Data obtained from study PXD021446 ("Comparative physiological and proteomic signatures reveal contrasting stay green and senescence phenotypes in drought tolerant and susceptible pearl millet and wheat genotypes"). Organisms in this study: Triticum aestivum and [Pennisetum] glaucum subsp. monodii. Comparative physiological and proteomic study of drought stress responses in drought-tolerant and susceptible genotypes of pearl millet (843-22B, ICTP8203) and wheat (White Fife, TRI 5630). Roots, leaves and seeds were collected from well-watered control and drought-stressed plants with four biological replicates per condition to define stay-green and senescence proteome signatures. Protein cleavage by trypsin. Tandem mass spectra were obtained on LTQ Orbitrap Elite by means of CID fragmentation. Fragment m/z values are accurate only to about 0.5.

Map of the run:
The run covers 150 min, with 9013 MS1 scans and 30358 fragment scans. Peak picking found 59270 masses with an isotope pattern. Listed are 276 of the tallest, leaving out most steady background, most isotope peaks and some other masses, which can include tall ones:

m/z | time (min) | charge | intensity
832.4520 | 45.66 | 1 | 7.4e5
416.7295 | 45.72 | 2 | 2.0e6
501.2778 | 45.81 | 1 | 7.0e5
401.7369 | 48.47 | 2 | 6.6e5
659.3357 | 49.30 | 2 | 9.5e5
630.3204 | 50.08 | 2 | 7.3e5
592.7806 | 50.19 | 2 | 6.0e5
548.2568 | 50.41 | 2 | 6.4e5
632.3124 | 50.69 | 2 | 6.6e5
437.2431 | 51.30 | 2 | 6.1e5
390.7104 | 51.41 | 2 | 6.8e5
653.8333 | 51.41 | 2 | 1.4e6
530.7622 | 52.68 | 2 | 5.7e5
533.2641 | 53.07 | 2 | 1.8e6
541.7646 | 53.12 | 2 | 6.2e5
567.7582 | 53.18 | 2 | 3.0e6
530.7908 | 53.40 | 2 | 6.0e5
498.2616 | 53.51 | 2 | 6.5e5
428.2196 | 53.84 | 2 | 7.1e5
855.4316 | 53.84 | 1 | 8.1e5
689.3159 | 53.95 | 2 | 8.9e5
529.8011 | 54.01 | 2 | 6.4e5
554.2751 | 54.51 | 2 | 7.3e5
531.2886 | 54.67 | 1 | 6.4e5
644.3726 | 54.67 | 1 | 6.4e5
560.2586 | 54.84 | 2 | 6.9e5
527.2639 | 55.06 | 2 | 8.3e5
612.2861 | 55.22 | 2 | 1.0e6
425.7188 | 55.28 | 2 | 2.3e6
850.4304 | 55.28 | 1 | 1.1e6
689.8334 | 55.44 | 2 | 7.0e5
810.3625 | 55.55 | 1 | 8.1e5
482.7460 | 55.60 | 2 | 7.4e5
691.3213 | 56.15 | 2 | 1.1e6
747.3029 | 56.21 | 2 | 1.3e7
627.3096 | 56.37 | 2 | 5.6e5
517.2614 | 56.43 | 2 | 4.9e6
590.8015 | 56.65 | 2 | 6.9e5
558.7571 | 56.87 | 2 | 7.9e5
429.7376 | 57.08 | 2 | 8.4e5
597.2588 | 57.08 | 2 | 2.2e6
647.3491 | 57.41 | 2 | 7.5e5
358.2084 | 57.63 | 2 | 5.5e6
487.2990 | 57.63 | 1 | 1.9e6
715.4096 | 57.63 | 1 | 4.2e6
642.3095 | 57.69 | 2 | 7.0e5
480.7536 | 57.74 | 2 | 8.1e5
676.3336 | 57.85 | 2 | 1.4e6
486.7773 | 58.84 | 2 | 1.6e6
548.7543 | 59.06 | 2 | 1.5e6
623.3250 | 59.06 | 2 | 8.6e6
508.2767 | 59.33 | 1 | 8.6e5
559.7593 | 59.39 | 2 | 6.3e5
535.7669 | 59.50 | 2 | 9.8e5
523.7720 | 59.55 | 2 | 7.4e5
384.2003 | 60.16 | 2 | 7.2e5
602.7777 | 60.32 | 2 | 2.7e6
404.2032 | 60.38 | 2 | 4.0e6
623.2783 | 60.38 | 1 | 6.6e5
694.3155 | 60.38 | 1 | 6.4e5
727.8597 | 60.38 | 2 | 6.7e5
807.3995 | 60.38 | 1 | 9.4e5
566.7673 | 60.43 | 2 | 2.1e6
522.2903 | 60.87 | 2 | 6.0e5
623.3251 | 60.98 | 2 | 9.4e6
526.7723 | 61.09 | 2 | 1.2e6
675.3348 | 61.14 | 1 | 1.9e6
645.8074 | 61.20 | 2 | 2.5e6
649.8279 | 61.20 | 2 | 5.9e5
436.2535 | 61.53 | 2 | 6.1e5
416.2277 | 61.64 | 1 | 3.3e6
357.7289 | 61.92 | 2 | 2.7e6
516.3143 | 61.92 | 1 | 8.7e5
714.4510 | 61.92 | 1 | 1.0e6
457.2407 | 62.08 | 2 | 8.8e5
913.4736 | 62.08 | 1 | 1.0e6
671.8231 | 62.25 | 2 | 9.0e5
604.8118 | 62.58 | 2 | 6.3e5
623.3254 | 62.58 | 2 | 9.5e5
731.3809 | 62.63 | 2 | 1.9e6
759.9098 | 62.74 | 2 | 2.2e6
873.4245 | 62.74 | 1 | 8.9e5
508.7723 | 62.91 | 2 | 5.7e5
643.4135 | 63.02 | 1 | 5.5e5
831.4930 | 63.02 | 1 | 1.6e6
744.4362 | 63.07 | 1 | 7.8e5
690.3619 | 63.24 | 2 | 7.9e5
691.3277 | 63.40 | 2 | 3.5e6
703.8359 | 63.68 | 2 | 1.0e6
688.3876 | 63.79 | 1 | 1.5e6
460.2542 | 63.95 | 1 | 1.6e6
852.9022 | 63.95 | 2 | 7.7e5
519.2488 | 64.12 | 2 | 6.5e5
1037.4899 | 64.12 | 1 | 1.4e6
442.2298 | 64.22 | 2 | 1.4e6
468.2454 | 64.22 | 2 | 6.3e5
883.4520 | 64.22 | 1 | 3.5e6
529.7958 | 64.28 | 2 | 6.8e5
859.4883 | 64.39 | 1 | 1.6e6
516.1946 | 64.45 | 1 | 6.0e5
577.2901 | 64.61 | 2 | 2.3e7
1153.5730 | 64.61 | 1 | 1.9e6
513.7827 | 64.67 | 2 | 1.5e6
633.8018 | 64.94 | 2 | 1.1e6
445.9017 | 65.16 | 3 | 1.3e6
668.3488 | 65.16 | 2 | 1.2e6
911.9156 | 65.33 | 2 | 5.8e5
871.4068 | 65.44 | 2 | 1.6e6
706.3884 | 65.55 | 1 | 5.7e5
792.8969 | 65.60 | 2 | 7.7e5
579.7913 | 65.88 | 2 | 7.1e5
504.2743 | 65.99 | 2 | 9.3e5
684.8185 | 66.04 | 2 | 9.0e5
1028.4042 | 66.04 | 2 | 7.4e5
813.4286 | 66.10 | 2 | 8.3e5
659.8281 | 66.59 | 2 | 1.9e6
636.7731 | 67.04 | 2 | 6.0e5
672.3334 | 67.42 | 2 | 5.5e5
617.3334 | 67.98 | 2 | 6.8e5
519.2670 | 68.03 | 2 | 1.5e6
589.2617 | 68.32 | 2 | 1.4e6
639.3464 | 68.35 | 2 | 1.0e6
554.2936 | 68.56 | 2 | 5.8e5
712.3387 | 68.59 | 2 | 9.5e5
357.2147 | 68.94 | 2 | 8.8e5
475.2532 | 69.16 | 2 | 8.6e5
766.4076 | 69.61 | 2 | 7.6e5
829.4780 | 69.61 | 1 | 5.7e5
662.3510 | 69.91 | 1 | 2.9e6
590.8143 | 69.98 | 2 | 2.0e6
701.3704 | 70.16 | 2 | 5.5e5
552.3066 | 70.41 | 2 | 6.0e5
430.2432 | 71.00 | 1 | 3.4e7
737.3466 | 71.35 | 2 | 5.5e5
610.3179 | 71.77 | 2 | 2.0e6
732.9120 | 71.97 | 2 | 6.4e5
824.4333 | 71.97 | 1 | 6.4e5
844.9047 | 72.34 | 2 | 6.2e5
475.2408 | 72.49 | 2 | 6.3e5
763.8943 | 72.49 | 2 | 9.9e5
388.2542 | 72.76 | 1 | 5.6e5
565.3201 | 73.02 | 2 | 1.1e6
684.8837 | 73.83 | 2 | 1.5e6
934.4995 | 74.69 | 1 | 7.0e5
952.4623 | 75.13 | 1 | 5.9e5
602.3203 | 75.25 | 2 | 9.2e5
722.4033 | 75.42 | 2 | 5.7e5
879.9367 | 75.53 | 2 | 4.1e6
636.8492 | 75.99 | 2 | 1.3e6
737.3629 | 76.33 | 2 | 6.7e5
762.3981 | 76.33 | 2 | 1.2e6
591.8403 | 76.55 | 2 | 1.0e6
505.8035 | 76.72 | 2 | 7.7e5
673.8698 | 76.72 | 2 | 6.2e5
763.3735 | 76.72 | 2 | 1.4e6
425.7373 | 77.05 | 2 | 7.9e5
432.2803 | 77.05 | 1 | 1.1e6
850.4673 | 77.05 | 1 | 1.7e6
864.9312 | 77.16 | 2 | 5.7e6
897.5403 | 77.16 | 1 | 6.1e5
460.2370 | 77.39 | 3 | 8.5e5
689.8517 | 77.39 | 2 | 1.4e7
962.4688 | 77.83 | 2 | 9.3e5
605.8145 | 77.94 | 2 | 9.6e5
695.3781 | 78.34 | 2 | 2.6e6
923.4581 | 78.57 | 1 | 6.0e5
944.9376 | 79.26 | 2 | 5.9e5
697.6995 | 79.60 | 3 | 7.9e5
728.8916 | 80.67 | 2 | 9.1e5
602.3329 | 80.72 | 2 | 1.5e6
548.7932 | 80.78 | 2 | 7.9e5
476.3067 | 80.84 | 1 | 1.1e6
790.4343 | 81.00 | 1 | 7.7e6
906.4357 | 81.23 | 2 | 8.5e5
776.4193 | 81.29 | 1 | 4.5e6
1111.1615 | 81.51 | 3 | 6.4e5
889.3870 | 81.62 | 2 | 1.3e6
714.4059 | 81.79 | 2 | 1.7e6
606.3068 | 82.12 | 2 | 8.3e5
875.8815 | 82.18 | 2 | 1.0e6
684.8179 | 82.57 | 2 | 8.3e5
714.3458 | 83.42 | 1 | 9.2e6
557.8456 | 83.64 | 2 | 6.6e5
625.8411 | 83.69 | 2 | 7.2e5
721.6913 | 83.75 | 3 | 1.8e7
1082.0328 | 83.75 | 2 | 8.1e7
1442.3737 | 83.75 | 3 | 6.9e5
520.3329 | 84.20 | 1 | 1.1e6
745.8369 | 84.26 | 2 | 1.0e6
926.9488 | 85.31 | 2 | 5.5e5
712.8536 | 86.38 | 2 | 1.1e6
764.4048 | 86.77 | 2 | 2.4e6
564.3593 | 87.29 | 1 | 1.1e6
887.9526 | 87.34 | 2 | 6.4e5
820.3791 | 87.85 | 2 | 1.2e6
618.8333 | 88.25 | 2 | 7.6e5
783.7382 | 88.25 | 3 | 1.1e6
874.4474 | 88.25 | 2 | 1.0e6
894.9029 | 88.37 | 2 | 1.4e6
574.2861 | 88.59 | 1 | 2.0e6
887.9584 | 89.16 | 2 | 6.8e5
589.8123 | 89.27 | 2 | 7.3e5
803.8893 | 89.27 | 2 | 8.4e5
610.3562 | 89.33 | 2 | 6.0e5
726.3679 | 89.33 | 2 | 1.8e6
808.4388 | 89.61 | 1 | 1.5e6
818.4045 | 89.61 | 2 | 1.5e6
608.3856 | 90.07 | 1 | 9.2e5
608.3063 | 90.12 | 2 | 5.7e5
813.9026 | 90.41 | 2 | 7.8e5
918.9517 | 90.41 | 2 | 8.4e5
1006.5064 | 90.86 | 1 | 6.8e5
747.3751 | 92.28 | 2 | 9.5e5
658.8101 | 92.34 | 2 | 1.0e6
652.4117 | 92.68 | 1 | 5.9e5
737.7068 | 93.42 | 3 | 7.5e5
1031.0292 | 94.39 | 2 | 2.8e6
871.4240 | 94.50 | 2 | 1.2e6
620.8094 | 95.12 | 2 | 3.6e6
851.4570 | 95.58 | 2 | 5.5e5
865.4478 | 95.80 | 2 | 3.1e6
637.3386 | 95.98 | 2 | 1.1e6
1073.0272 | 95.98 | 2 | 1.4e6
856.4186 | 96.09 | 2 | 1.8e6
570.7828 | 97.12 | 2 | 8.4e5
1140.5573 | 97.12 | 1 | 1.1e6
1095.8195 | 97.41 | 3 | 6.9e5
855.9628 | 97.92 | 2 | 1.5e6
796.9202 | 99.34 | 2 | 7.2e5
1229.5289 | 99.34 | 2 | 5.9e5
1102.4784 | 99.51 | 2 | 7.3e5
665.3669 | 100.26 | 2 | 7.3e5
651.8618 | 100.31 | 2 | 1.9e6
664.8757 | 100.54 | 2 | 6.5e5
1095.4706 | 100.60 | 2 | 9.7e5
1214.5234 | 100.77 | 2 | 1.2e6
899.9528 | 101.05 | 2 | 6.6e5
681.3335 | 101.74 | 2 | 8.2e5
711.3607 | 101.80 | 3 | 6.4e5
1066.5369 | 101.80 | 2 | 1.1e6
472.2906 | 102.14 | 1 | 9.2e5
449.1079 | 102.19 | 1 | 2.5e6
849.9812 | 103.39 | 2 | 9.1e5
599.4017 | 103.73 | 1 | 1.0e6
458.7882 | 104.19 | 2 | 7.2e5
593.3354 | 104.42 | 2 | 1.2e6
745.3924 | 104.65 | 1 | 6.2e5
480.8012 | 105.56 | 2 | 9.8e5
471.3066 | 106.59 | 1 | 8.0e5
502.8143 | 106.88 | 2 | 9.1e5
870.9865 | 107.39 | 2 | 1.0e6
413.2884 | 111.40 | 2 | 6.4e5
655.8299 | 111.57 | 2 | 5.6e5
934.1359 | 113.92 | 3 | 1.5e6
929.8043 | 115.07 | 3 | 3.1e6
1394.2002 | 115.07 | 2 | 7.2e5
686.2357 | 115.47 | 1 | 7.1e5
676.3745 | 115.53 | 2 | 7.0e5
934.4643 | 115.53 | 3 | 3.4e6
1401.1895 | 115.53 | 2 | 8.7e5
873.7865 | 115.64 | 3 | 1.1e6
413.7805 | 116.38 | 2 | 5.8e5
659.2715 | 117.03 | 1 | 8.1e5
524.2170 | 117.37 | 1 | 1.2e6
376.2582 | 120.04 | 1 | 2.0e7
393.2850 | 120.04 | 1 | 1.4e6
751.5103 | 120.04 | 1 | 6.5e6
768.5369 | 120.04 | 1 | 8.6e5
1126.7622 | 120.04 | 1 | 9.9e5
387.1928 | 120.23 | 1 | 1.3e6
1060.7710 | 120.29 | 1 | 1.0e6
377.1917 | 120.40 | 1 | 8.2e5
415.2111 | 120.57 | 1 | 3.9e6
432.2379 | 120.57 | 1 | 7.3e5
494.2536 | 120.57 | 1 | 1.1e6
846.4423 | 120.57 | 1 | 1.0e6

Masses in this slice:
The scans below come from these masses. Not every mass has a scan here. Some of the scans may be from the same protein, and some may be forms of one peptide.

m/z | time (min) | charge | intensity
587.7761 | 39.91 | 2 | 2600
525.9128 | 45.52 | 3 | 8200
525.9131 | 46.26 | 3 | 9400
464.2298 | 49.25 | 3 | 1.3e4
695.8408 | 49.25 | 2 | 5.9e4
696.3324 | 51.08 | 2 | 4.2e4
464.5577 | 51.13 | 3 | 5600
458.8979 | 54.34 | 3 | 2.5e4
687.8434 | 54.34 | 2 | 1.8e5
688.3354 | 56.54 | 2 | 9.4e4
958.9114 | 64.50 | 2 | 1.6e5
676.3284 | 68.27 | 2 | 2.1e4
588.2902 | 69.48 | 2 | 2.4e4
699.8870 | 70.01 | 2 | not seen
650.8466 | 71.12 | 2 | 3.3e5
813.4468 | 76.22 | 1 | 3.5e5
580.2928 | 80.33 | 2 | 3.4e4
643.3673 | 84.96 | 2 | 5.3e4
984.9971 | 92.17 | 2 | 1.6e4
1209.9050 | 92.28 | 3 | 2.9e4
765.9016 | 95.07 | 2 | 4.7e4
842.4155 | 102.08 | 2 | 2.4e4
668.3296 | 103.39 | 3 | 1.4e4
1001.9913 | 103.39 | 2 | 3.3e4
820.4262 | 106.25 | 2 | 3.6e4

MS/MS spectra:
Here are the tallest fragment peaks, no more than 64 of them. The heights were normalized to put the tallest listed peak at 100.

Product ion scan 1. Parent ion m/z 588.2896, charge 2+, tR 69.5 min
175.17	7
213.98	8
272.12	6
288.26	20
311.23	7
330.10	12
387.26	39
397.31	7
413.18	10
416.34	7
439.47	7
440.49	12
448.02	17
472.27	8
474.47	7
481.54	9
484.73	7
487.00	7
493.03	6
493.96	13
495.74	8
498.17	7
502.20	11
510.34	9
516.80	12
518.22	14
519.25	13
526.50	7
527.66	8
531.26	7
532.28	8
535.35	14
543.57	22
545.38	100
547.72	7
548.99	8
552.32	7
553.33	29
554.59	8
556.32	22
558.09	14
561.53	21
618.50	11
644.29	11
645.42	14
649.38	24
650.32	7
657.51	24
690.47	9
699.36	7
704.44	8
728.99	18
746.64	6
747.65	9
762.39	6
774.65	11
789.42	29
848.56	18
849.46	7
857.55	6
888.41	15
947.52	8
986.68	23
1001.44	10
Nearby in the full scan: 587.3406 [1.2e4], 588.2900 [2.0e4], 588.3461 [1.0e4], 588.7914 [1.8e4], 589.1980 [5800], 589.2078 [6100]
Identified fragments:
y1: 175.17
y2: 288.26
y3: 387.26
y5: 543.57
y6: 657.51
y8: 857.55
y9: 986.68
y9++: 493.96
b4: 519.25
b7: 789.42
b8: 888.41
b9: 1001.44
Candidates, best first:
* (+42.01)-M(+15.99)EEANGVVIR - 0.99

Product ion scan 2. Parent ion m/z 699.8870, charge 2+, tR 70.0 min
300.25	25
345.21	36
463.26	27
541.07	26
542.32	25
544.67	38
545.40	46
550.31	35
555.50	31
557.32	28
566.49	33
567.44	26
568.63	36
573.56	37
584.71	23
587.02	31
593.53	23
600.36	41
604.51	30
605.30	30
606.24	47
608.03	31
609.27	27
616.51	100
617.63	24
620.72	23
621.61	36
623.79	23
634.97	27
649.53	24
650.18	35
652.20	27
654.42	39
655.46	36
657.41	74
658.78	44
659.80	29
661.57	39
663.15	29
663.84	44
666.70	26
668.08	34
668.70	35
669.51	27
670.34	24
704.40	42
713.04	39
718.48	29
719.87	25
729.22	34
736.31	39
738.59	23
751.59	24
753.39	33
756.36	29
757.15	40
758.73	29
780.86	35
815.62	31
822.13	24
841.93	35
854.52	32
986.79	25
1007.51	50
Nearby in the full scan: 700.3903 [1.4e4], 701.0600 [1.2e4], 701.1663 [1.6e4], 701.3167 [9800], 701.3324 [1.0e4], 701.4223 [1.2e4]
Identified fragments: none
Candidates, best first: no confident match

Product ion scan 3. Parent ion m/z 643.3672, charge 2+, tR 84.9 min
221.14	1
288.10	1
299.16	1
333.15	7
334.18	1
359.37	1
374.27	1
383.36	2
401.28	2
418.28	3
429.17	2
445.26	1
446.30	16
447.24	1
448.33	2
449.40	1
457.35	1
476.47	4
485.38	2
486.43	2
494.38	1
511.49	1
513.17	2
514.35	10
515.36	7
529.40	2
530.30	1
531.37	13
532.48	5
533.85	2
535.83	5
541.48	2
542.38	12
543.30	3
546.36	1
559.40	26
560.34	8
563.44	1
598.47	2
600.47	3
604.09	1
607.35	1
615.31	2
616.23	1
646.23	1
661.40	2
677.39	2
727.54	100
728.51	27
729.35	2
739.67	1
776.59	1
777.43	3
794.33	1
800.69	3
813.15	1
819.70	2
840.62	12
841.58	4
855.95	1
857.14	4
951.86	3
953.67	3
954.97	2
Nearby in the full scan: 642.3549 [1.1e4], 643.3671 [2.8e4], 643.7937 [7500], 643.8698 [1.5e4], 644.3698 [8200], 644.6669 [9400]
Identified fragments:
y5: 515.36
y7: 727.54
y8: 840.62
y9: 953.67
b3: 333.15
b4: 446.30
b5: 559.40
b5-NH3: 542.38
a4: 418.28
a5: 531.37
b4 isotope: 447.24
b5-NH3 isotope: 543.30
b5 isotope: 560.34
y7 isotope: 728.51
y8 isotope: 841.58
Candidates, best first:
* FGQLIPDGVAIR - 0.95

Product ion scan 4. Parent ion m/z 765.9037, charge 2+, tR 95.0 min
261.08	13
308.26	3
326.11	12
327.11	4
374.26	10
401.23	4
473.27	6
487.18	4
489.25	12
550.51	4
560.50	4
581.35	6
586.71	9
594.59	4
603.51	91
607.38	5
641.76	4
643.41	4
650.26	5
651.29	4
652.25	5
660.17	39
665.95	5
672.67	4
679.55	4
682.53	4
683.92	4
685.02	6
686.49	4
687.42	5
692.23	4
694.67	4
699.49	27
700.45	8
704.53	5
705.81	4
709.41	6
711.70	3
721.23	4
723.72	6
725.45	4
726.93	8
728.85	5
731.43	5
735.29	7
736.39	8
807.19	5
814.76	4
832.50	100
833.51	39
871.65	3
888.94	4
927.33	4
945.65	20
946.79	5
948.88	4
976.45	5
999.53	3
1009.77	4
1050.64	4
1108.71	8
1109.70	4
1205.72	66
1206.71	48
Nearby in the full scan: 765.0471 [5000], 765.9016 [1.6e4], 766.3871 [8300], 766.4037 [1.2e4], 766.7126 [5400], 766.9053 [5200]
Identified fragments:
y4: 550.51
y5: 607.38
y7: 832.50
y8: 945.65
y9: 1108.71
y10: 1205.72
y10++: 603.51
y11++: 660.17
b3: 326.11
b6: 699.49
b3-H2O: 308.26
b6 isotope: 700.45
y7 isotope: 833.51
y8 isotope: 946.79
y9 isotope: 1109.70
y10 isotope: 1206.71
Candidates, best first:
* DPLPYLPQGFVER - 0.95

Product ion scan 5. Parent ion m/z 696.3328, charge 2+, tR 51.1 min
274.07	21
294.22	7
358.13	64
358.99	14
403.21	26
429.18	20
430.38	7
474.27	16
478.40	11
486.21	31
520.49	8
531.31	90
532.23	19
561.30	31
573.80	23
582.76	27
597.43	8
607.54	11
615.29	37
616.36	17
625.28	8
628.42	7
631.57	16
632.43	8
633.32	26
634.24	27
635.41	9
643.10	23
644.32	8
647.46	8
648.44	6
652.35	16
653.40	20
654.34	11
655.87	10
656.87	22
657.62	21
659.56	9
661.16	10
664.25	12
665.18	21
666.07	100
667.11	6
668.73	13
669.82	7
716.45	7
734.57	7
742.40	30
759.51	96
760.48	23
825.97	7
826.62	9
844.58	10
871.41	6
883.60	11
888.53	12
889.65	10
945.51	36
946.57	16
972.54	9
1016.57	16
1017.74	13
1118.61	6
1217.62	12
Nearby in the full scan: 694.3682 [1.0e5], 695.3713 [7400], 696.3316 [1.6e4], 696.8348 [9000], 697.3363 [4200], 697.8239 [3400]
Identified fragments:
y2: 274.07
y3: 403.21
y4: 474.27
y5: 531.31
y7: 759.51
y8: 888.53
y9: 945.51
y10: 1016.57
b6: 633.32
b11: 1118.61
b12: 1217.62
y7-NH3: 742.40
y8-NH3: 871.41
b3-H2O: 358.13
b4-H2O: 429.18
b5-H2O: 486.21
b6-H2O: 615.29
b3-H2O isotope: 358.99
y5 isotope: 532.23
b6-H2O isotope: 616.36
y7 isotope: 760.48
y9 isotope: 946.57
y10 isotope: 1017.74
Candidates, best first:
* EVM(+15.99)AGEGK(+43.01)GAEVR - 0.85

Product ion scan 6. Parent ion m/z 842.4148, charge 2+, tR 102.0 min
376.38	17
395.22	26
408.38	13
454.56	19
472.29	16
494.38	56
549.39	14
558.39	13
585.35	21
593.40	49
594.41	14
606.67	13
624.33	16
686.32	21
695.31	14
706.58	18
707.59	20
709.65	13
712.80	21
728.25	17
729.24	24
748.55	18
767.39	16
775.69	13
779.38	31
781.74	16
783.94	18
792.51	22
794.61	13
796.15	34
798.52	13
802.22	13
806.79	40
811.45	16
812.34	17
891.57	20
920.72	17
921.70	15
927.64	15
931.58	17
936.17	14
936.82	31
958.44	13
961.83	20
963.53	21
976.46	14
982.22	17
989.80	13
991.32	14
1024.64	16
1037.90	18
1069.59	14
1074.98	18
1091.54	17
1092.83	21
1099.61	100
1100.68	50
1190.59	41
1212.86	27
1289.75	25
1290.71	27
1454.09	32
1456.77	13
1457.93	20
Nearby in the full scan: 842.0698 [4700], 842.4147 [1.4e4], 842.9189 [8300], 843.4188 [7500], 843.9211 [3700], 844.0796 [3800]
Identified fragments:
y3: 395.22
y4: 494.38
y5: 593.40
y6: 706.58
y9: 1099.61
y12: 1456.77
b4: 472.29
b5: 585.35
b6: 748.55
b9: 1091.54
b10: 1190.59
b11: 1289.75
y5 isotope: 594.41
y9 isotope: 1100.68
Candidates, best first:
* NLDEIYDDLVVYGR - 0.99

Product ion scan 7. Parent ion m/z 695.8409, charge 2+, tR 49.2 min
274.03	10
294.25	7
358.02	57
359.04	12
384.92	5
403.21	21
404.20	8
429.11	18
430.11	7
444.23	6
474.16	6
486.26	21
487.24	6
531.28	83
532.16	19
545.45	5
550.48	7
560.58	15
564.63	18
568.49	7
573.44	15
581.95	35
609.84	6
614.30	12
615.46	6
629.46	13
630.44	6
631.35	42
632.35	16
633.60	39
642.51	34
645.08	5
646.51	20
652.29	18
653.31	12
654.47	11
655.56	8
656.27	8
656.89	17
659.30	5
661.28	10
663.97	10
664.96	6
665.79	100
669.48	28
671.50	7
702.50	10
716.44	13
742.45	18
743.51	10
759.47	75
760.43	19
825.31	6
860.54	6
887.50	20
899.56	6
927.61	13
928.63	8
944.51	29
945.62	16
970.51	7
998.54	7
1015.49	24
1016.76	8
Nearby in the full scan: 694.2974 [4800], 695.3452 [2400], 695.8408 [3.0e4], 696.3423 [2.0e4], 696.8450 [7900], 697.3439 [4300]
Identified fragments:
y3: 403.21
y4: 474.16
y5: 531.28
y6: 702.50
y7: 759.47
y8: 887.50
y8++: 444.23
y9: 944.51
y10: 1015.49
y11++: 581.95
y12++: 631.35
b8: 860.54
y7-NH3: 742.45
y10-NH3: 998.54
b4-H2O: 429.11
b5-H2O: 486.26
b6-H2O: 614.30
b9-H2O: 899.56
b10-H2O: 970.51
a7: 661.28
y3 isotope: 404.20
y5 isotope: 532.16
b6-H2O isotope: 615.46
y7-NH3 isotope: 743.51
y7 isotope: 760.43
y9 isotope: 945.62
Candidates, best first:
* EVM(+15.99)AGQGK(+43.01)GAEVR - 0.90

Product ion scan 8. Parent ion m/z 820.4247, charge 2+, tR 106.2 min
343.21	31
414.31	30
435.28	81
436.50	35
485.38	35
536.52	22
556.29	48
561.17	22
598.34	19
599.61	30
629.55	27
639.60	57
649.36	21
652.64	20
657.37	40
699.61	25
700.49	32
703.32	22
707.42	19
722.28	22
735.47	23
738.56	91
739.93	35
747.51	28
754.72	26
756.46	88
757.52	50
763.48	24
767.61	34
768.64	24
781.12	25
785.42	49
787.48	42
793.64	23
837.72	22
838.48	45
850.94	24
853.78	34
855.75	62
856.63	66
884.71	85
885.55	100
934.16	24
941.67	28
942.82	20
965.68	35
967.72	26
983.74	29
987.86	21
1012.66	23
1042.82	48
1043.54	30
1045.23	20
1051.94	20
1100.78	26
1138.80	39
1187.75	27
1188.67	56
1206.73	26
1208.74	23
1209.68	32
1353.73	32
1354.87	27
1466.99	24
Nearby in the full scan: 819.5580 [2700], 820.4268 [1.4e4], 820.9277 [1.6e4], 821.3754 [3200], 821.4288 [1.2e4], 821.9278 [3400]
Identified fragments:
y3: 435.28
y4: 598.34
y5: 699.61
y6: 756.46
y12++: 649.36
b4: 343.21
b5: 414.31
b6: 485.38
b7: 556.29
b8: 657.37
b9: 785.42
y11-H2O: 1208.74
y6 isotope: 757.52
Candidates, best first:
* (+42.01)-ASAAAAATQVGTYFLR - 0.99

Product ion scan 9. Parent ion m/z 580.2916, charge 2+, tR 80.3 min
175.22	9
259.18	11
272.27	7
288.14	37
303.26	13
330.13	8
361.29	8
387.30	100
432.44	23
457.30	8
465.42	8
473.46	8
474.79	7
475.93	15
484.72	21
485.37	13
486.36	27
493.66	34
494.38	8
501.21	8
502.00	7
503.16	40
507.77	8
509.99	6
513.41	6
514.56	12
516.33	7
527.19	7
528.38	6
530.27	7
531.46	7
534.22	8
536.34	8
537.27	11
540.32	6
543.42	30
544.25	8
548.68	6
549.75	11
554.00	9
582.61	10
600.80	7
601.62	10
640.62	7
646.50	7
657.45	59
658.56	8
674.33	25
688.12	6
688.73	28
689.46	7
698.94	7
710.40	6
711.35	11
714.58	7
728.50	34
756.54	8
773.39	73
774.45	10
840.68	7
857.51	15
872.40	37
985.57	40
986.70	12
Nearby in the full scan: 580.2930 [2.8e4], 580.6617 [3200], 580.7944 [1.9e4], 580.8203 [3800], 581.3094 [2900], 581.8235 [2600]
Compared with scan 1, the neutral mass is about 16.00 Da lighter. The peaks in common include that scan's y1, y2, y3, y5, y6, y8 and y9++. Shifted by that mass: that scan's b4 to 503.16, b7 to 773.39, b8 to 872.40, b9 to 985.57.
Identified fragments:
y1: 175.22
y2: 288.14
y3: 387.30
y4: 486.36
y5: 543.42
y5++: 272.27
y6: 657.45
y7: 728.50
y8: 857.51
y9++: 493.66
b2: 303.26
b4: 503.16
b6: 674.33
b7: 773.39
b8: 872.40
b9: 985.57
y5 isotope: 544.25
y6 isotope: 658.56
b7 isotope: 774.45
Candidates, best first:
* (+42.01)-MEEANGVVIR - 0.99

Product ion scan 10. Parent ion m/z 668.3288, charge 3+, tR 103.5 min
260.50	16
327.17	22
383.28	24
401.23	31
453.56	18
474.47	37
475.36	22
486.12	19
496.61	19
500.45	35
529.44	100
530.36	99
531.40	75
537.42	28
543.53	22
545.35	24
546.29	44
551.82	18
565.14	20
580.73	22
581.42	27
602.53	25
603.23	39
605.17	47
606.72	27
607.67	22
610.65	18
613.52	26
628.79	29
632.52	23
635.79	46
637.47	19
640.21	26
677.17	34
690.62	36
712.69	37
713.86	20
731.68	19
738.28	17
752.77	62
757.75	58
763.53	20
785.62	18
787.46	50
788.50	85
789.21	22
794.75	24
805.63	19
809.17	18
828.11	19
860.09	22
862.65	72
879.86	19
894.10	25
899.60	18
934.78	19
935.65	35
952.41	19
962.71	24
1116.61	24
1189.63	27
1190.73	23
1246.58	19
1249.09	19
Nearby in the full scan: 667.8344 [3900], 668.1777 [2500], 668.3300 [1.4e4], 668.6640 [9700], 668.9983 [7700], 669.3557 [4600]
Identified fragments:
y5: 529.44
y7: 757.75
y14++: 752.77
y15++: 809.17
b5: 500.45
b6: 613.52
b7: 712.69
b14++: 738.28
b17++: 879.86
y12-H2O++: 637.47
b7 isotope: 713.86
Candidates, best first:
* DAEAILVNSFDAVEPDAAR - 0.90

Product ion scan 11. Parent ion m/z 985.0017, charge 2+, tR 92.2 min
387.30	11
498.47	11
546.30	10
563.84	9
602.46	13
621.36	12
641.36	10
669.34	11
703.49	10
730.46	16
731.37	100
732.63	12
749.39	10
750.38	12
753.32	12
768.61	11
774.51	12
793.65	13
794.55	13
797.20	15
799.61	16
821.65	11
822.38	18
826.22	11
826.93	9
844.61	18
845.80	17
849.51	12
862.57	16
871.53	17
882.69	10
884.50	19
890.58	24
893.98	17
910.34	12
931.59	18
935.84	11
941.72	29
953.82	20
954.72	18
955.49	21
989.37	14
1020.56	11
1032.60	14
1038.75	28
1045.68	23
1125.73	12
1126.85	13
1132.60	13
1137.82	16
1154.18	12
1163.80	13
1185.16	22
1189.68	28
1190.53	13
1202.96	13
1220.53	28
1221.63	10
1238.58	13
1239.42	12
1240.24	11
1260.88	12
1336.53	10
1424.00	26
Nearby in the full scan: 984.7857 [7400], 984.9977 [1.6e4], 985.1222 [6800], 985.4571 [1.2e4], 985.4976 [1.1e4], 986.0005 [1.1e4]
Identified fragments:
y6: 731.37
y7: 844.61
y8: 931.59
y10: 1045.68
y11: 1132.60
y12: 1189.68
y18++: 941.72
b11: 1038.75
b12: 1125.73
y12 isotope: 1190.53
Candidates, best first:
* SVIFVSFGSGGSLPAEQMR - 0.90

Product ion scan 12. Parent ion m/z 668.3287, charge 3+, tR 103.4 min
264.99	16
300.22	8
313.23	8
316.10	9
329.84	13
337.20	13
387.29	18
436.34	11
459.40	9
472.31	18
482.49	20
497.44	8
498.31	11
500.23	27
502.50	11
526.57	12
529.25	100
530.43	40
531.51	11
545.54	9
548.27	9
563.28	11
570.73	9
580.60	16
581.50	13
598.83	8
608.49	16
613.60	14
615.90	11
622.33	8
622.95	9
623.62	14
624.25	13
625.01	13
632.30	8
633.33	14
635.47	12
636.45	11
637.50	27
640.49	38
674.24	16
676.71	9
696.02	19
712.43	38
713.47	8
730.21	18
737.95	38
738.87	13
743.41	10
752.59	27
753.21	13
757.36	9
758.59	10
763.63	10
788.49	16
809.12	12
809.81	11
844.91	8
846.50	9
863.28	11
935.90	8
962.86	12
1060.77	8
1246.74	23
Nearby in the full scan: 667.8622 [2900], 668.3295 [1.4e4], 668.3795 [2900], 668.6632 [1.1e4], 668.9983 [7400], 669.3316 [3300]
Same precursor as scan 10 and at about the same time. Shared peaks include scan 10's b5, b7, b14++, y5, y7, y14++ and y15++.
Identified fragments:
y5: 529.25
y6++: 329.84
y7: 757.36
y13++: 696.02
y14++: 752.59
y15++: 809.12
y16++: 844.91
b3: 316.10
b4: 387.29
b5: 500.23
b7: 712.43
b10: 1060.77
b12: 1246.74
b12++: 624.25
b14++: 737.95
y3-NH3: 300.22
y9++ or a5: 472.31
y5 isotope: 530.43
b7 isotope: 713.47
Candidates, best first:
* DAEAILVNSFDAVEPDAAR - 0.99

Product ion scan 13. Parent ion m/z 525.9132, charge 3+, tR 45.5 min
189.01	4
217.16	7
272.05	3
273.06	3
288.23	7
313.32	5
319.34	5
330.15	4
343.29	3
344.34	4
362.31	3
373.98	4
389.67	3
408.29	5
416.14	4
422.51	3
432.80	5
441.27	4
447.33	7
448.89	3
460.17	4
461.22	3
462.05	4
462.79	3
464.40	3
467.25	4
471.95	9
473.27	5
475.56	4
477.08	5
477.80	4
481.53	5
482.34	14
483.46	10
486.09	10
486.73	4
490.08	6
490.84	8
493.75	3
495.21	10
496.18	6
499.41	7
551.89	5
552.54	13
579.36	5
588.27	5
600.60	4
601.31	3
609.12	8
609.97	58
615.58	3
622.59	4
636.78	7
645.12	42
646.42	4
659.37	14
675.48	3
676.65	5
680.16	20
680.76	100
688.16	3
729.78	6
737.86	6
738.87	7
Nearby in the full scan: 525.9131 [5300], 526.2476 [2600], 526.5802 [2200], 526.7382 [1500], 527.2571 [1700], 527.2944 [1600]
Identified fragments:
y11++: 645.12
y12++: 680.76
b2: 217.16
b3: 288.23
Candidates, best first:
* TDAADATDDK(+43.01)KEPR - 0.75
* TDAADATDDKK(+43.01)EPR - 0.15
Too few site-determining ions to place the modification firmly.

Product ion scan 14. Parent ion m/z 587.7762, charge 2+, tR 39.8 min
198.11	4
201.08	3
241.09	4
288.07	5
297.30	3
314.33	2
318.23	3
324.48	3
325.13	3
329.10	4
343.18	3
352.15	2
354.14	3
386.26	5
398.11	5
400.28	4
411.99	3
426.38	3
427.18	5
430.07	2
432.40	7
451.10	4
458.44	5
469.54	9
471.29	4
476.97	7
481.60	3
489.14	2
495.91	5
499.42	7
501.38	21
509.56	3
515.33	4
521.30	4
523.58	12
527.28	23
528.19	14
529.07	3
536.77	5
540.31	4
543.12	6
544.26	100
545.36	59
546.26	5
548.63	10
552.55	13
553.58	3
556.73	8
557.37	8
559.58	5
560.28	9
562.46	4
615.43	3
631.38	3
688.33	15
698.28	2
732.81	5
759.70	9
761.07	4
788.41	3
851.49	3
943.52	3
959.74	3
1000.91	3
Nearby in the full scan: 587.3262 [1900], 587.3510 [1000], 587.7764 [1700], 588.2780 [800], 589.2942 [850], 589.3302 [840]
Identified fragments:
y6: 560.28
y7: 631.38
y8: 688.33
b7: 544.26
b8: 615.43
b12: 943.52
b3-H2O: 198.11
b5-H2O: 398.11
Candidates, best first:
* GGTAEAGAGAEAGR - 0.99

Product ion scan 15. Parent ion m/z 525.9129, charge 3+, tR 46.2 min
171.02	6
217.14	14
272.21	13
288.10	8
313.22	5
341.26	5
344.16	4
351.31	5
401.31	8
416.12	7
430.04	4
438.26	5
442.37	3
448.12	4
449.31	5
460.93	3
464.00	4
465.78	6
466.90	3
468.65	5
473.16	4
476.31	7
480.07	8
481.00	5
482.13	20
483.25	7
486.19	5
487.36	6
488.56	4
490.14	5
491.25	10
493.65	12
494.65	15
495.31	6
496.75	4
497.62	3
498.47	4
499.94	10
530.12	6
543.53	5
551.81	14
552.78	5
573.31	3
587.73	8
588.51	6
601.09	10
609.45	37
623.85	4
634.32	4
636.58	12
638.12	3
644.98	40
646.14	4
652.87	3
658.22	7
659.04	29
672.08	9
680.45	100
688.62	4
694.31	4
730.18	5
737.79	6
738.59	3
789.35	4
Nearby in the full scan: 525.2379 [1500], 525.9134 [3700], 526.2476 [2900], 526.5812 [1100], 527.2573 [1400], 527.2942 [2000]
Identified fragments:
y2: 272.21
y3: 401.31
y9++: 551.81
y10++: 609.45
y11++: 644.98
y12++: 680.45
b2: 217.14
b3: 288.10
Candidates, best first:
* TDAADATDDK(+43.01)KEPR - 0.55
* TDAADATDDKK(+43.01)EPR - 0.30
Too few site-determining ions to place the modification firmly.

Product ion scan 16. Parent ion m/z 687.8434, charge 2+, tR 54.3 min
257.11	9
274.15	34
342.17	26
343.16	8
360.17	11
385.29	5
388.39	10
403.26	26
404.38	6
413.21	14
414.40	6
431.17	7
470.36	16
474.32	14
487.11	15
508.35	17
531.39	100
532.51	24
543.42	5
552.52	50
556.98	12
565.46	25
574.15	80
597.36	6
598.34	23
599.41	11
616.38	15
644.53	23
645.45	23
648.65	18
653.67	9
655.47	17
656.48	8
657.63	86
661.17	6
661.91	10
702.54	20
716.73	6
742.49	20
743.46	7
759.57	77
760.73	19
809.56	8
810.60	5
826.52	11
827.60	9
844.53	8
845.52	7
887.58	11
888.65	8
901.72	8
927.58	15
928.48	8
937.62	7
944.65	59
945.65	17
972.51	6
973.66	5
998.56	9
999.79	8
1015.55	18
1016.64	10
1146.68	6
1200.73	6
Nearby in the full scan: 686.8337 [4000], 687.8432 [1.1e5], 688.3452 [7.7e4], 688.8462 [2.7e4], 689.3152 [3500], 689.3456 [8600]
Compared with scan 7, the neutral mass is about 16.00 Da lighter. The peaks in common include that scan's y4, y5, y6, y7, y8, y9 and y10. Moved by the same mass, divided by the ion's charge: that scan's b8 to 844.53, y11++ to 574.15.
Identified fragments:
y2: 274.15
y4: 474.32
y5: 531.39
y6: 702.54
y7: 759.57
y8: 887.58
y9: 944.65
y10: 1015.55
y10++: 508.35
y11: 1146.68
y11++: 574.15
b3: 360.17
b4: 431.17
b6: 616.38
b8: 844.53
b9: 901.72
b10: 972.51
b12: 1200.73
y3-H2O: 385.29
y7-NH3: 742.49
y9-NH3: 927.58
y10-NH3: 998.56
b3-H2O: 342.17
b4-H2O: 413.21
b5-H2O: 470.36
b6-H2O: 598.34
b7-H2O: 655.47
b8-H2O: 826.52
y3 or a4: 403.26
y5 isotope: 532.51
b6-H2O isotope: 599.41
y7-NH3 isotope: 743.46
y7 isotope: 760.73
y9-NH3 isotope: 928.48
y9 isotope: 945.65
y10 isotope: 1016.64
Candidates, best first:
* EVMAGQGK(+43.01)GAEVR - 0.90

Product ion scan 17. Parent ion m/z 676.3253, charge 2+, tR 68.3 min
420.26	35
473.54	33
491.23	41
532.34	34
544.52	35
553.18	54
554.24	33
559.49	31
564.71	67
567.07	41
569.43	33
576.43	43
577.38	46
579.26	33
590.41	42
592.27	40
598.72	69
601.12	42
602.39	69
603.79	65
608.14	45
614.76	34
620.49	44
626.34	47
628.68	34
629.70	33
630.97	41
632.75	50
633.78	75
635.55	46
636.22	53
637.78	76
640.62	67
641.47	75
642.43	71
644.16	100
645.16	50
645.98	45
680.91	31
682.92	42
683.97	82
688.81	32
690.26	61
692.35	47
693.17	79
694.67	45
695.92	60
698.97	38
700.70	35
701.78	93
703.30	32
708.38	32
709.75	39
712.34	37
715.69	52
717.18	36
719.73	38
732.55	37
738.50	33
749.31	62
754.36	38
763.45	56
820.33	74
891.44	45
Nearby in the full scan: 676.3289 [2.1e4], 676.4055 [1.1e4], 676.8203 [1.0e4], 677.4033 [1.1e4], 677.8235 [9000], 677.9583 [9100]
Identified fragments:
y4: 420.26
y5: 491.23
y7: 749.31
y8: 820.33
y9: 891.44
b5: 532.34
Candidates, best first:
* AEIFAAEEATSGR - 0.99

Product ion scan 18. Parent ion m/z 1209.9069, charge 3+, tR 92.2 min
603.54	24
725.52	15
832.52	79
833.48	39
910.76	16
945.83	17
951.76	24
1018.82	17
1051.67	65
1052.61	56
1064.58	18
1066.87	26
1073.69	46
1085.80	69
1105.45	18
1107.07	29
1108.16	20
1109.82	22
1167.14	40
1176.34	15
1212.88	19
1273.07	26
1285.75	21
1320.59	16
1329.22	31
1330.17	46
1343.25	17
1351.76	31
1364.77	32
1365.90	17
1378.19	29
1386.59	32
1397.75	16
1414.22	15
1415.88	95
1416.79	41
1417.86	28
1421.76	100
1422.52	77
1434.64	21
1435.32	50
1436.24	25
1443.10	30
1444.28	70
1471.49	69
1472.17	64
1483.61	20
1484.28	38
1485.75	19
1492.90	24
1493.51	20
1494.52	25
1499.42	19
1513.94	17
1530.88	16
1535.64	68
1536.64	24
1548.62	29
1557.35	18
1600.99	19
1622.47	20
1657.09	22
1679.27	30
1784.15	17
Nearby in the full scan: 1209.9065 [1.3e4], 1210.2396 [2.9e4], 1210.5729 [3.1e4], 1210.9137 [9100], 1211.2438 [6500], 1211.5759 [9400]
Identified fragments: none
Candidates, best first: not identified

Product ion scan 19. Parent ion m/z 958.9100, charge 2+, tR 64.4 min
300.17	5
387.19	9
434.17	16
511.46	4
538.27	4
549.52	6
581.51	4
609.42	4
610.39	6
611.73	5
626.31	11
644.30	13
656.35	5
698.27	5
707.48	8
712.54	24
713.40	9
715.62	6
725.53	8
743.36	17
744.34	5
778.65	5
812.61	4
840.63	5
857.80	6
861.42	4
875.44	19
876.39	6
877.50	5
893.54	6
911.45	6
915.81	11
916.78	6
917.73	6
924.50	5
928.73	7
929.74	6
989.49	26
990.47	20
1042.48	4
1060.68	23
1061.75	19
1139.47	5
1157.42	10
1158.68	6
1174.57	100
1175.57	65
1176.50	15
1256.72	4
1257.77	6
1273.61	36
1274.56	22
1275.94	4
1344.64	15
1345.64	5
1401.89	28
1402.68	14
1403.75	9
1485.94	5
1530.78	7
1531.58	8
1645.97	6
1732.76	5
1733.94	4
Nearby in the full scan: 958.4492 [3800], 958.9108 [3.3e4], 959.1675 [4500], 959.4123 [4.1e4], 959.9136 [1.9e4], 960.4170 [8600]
Identified fragments:
y4: 434.17
y6: 712.54
y7: 875.44
y8: 989.49
y9: 1060.68
y10: 1174.57
y11: 1273.61
y12: 1344.64
y14: 1530.78
y16: 1732.76
y17++: 915.81
b4: 387.19
b7: 644.30
b8: 743.36
y11-NH3: 1256.72
b7-H2O: 626.31
b10-NH3: 911.45
y6 isotope: 713.40
b8 isotope: 744.34
y7 isotope: 876.39
y8 isotope: 990.47
y9 isotope: 1061.75
y10 isotope: 1175.57
y11 isotope: 1274.56
y12 isotope: 1345.64
y16 isotope: 1733.94
Candidates, best first:
* SPSDEGAVNANYYDAESK - 0.99

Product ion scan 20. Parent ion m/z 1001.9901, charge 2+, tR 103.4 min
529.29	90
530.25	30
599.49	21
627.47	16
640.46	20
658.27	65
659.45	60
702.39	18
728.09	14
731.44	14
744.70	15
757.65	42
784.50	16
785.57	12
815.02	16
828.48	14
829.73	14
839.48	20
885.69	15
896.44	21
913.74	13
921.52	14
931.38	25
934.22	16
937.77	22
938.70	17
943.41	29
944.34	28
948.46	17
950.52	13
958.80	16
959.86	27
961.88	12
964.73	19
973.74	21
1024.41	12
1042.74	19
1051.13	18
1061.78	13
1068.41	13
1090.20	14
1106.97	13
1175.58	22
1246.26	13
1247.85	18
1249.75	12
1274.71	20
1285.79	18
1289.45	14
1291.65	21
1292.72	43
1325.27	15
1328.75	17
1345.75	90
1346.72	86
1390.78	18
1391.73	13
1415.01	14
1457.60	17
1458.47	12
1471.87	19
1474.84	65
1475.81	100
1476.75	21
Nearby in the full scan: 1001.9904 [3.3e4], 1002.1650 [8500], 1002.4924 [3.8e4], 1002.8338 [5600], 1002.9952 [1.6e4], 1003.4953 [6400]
Identified fragments:
y5: 529.29
y6: 658.27
y7: 757.65
y8: 828.48
y9: 943.41
y12: 1291.65
y13: 1390.78
b11: 1175.58
b13: 1345.75
b14: 1474.84
b9-NH3: 896.44
b13-NH3: 1328.75
y5 isotope: 530.25
b13 isotope: 1346.72
y13 isotope: 1391.73
Candidates, best first:
* DAEAILVNSFDAVEPDAAR - 0.99

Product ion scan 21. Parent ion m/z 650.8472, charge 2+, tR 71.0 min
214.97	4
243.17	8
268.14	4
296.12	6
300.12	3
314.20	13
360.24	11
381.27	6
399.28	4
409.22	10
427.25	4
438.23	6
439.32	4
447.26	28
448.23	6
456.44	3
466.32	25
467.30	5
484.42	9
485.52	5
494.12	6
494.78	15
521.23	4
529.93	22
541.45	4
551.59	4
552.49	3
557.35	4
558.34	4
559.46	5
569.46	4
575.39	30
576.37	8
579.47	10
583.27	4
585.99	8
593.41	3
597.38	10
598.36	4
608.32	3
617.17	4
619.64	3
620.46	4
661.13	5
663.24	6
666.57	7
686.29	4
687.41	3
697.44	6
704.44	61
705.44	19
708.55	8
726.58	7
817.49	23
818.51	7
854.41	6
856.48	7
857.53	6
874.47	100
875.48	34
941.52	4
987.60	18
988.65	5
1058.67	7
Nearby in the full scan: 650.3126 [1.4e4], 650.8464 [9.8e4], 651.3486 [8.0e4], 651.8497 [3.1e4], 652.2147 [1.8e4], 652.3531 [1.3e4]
Identified fragments:
y3: 360.24
y4: 447.26
y5: 575.39
y6: 704.44
y7: 817.49
y8: 874.47
y9: 987.60
y10: 1058.67
y10++: 529.93
b2: 243.17
b3: 314.20
b4: 427.25
b5: 484.42
b6: 597.38
b7: 726.58
b9: 941.52
y5-H2O: 557.35
y8-H2O: 856.48
b5-H2O: 466.32
b6-H2O: 579.47
b7-H2O: 708.55
a4: 399.28
a5: 456.44
a6: 569.46
b4-H2O or y7++: 409.22
y4 isotope: 448.23
b5-H2O isotope: 467.30
y5 isotope: 576.37
b6 isotope: 598.36
y6 isotope: 705.44
y7 isotope: 818.51
y8 isotope: 875.48
y9 isotope: 988.65
Candidates, best first:
* ELALGLEQSGQR - 0.99

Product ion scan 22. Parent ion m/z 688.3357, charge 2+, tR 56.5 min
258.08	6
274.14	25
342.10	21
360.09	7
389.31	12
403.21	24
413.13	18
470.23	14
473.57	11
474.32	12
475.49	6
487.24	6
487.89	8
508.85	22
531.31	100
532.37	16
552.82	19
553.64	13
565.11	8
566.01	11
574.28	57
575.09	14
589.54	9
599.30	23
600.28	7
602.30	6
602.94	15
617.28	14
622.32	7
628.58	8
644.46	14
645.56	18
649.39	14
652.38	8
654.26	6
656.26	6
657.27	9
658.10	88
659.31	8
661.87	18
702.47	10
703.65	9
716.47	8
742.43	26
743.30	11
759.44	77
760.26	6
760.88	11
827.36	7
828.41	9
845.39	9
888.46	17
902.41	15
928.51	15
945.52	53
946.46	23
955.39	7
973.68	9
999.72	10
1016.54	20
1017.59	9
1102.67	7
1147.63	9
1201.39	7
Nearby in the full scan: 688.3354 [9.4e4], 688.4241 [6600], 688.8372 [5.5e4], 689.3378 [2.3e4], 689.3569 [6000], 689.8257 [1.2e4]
Compared with scan 5, this peptide measures about 15.99 Da lighter. Shared peaks include scan 5's y2, y3, y4, y5, y7, y8, y9 and y10. Moved by the same mass: scan 5's b6 to 617.28, b11 to 1102.67.
Identified fragments:
y2: 274.14
y3: 403.21
y4: 474.32
y5: 531.31
y6: 702.47
y7: 759.44
y8: 888.46
y9: 945.52
y10: 1016.54
y10++: 508.85
y11: 1147.63
y11++: 574.28
b3: 360.09
b6: 617.28
b8: 845.39
b9: 902.41
b10++: 487.24
b11: 1102.67
y7-NH3: 742.43
y9-NH3: 928.51
b3-H2O: 342.10
b4-H2O: 413.13
b5-H2O: 470.23
b6-H2O: 599.30
b7-H2O: 656.26
b8-H2O: 827.36
b8-NH3: 828.41
b10-H2O: 955.39
y5 isotope: 532.37
y7-NH3 isotope: 743.30
y7 isotope: 760.26
y9 isotope: 946.46
y10 isotope: 1017.59
Candidates, best first:
* EVMAGEGK(+43.01)GAEVR - 0.90

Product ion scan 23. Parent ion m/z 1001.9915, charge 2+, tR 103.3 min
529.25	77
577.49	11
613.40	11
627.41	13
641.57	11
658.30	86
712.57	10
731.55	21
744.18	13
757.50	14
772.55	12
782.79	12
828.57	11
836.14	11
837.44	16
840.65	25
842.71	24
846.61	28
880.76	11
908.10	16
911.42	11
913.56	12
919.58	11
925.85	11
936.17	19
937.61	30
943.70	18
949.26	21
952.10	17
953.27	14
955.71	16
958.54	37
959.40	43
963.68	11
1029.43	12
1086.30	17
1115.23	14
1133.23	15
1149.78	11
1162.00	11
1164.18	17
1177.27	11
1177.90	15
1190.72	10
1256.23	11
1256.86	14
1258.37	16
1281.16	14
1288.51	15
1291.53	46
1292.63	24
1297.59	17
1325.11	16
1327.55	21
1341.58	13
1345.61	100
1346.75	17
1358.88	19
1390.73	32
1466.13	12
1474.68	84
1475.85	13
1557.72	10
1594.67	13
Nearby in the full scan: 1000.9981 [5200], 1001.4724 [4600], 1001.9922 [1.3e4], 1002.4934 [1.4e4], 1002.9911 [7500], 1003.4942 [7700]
Same precursor as scan 20 and at about the same time. Recurring here: scan 20's b13, b14, y5, y6, y7, y12 and y13.
Identified fragments:
y5: 529.25
y6: 658.30
y7: 757.50
y12: 1291.53
y13: 1390.73
b6: 613.40
b9: 913.56
b13: 1345.61
b14: 1474.68
b13-H2O: 1327.55
y12 isotope: 1292.63
b13 isotope: 1346.75
b14 isotope: 1475.85
Candidates, best first:
* DAEAILVNSFDAVEPDAAR - 0.99

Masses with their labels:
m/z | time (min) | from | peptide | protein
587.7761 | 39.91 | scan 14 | GGTAEAGAGAEAGR | a variant or close relative of Hydroquinone glucosyltransferase, putative, expressed (A0A9R1JR98)
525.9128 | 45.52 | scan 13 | TDAADATDDK(+43.01)KEPR (site uncertain) | Hydroquinone glucosyltransferase, putative, expressed (A0A9R1JR98)
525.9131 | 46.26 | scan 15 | TDAADATDDK(+43.01)KEPR (site uncertain) | Hydroquinone glucosyltransferase, putative, expressed (A0A9R1JR98)
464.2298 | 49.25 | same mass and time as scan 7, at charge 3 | EVM(+15.99)AGQGK(+43.01)GAEVR | Hydroquinone glucosyltransferase, putative, expressed (A0A9R1JR98)
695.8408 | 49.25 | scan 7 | EVM(+15.99)AGQGK(+43.01)GAEVR | Hydroquinone glucosyltransferase, putative, expressed (A0A9R1JR98)
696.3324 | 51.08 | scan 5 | EVM(+15.99)AGEGK(+43.01)GAEVR | Hydroquinone glucosyltransferase, putative, expressed (A0A9R1JR98) (or a close relative)
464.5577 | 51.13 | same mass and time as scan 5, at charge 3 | EVM(+15.99)AGEGK(+43.01)GAEVR | Hydroquinone glucosyltransferase, putative, expressed (A0A9R1JR98) (or a close relative)
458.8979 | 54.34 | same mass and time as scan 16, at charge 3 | EVMAGQGK(+43.01)GAEVR | Hydroquinone glucosyltransferase, putative, expressed (A0A9R1JR98)
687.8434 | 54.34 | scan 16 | EVMAGQGK(+43.01)GAEVR | Hydroquinone glucosyltransferase, putative, expressed (A0A9R1JR98)
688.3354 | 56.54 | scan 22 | EVMAGEGK(+43.01)GAEVR | Hydroquinone glucosyltransferase, putative, expressed (A0A9R1JR98) (or a close relative)
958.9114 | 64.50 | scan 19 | SPSDEGAVNANYYDAESK | Hydroquinone glucosyltransferase, putative, expressed (A0A9R1JR98)
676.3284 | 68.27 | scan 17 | AEIFAAEEATSGR | NAD-dependent epimerase/dehydratase domain-containing protein (A0A9R1EY54)
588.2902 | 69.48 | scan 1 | (+42.01)-M(+15.99)EEANGVVIR | Hydroquinone glucosyltransferase, putative, expressed (A0A9R1JR98)
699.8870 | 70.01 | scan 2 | no label | -
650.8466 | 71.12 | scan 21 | ELALGLEQSGQR | Hydroquinone glucosyltransferase, putative, expressed (A0A9R1JR98)
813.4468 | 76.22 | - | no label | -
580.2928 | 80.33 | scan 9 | (+42.01)-MEEANGVVIR | Hydroquinone glucosyltransferase, putative, expressed (A0A9R1JR98)
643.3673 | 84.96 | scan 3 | FGQLIPDGVAIR | RNA-binding Ras-GAP SH3 binding protein (A0A3B6TRQ8)
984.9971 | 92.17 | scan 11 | SVIFVSFGSGGSLPAEQMR | Hydroquinone glucosyltransferase, putative, expressed (A0A9R1JR98)
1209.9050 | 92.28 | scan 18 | no label | -
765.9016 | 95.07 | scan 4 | DPLPYLPQGFVER | Hydroquinone glucosyltransferase, putative, expressed (A0A9R1JR98)
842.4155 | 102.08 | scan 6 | NLDEIYDDLVVYGR | NAD-dependent epimerase/dehydratase domain-containing protein (A0A9R1EY54)
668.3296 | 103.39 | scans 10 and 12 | DAEAILVNSFDAVEPDAAR | Hydroquinone glucosyltransferase, putative, expressed (A0A9R1JR98)
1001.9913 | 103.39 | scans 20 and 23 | DAEAILVNSFDAVEPDAAR | Hydroquinone glucosyltransferase, putative, expressed (A0A9R1JR98)
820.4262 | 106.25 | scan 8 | (+42.01)-ASAAAAATQVGTYFLR | RNA-binding Ras-GAP SH3 binding protein (A0A3B6TRQ8)

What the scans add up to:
- Scans 1, 4, 5, 7, 9, 10, 11, 12, 13, 14, 15, 16, 19, 20, 21, 22 and 23: 10 peptides of Hydroquinone glucosyltransferase, putative, expressed (HGT_1, A0A9R1JR98, Triticum aestivum) or of its close relatives.
- Scans 3 and 8: 2 peptides of RNA-binding Ras-GAP SH3 binding protein (LOC123164709, A0A3B6TRQ8, Triticum aestivum). These scans cover residues 2-17 and 328-339 of its 440 residues.
- Scans 6 and 17: 2 peptides of NAD-dependent epimerase/dehydratase domain-containing protein (CFC21_031924, A0A9R1EY54, Triticum aestivum). These scans cover residues 251-263 and 321-334 of its 341 residues.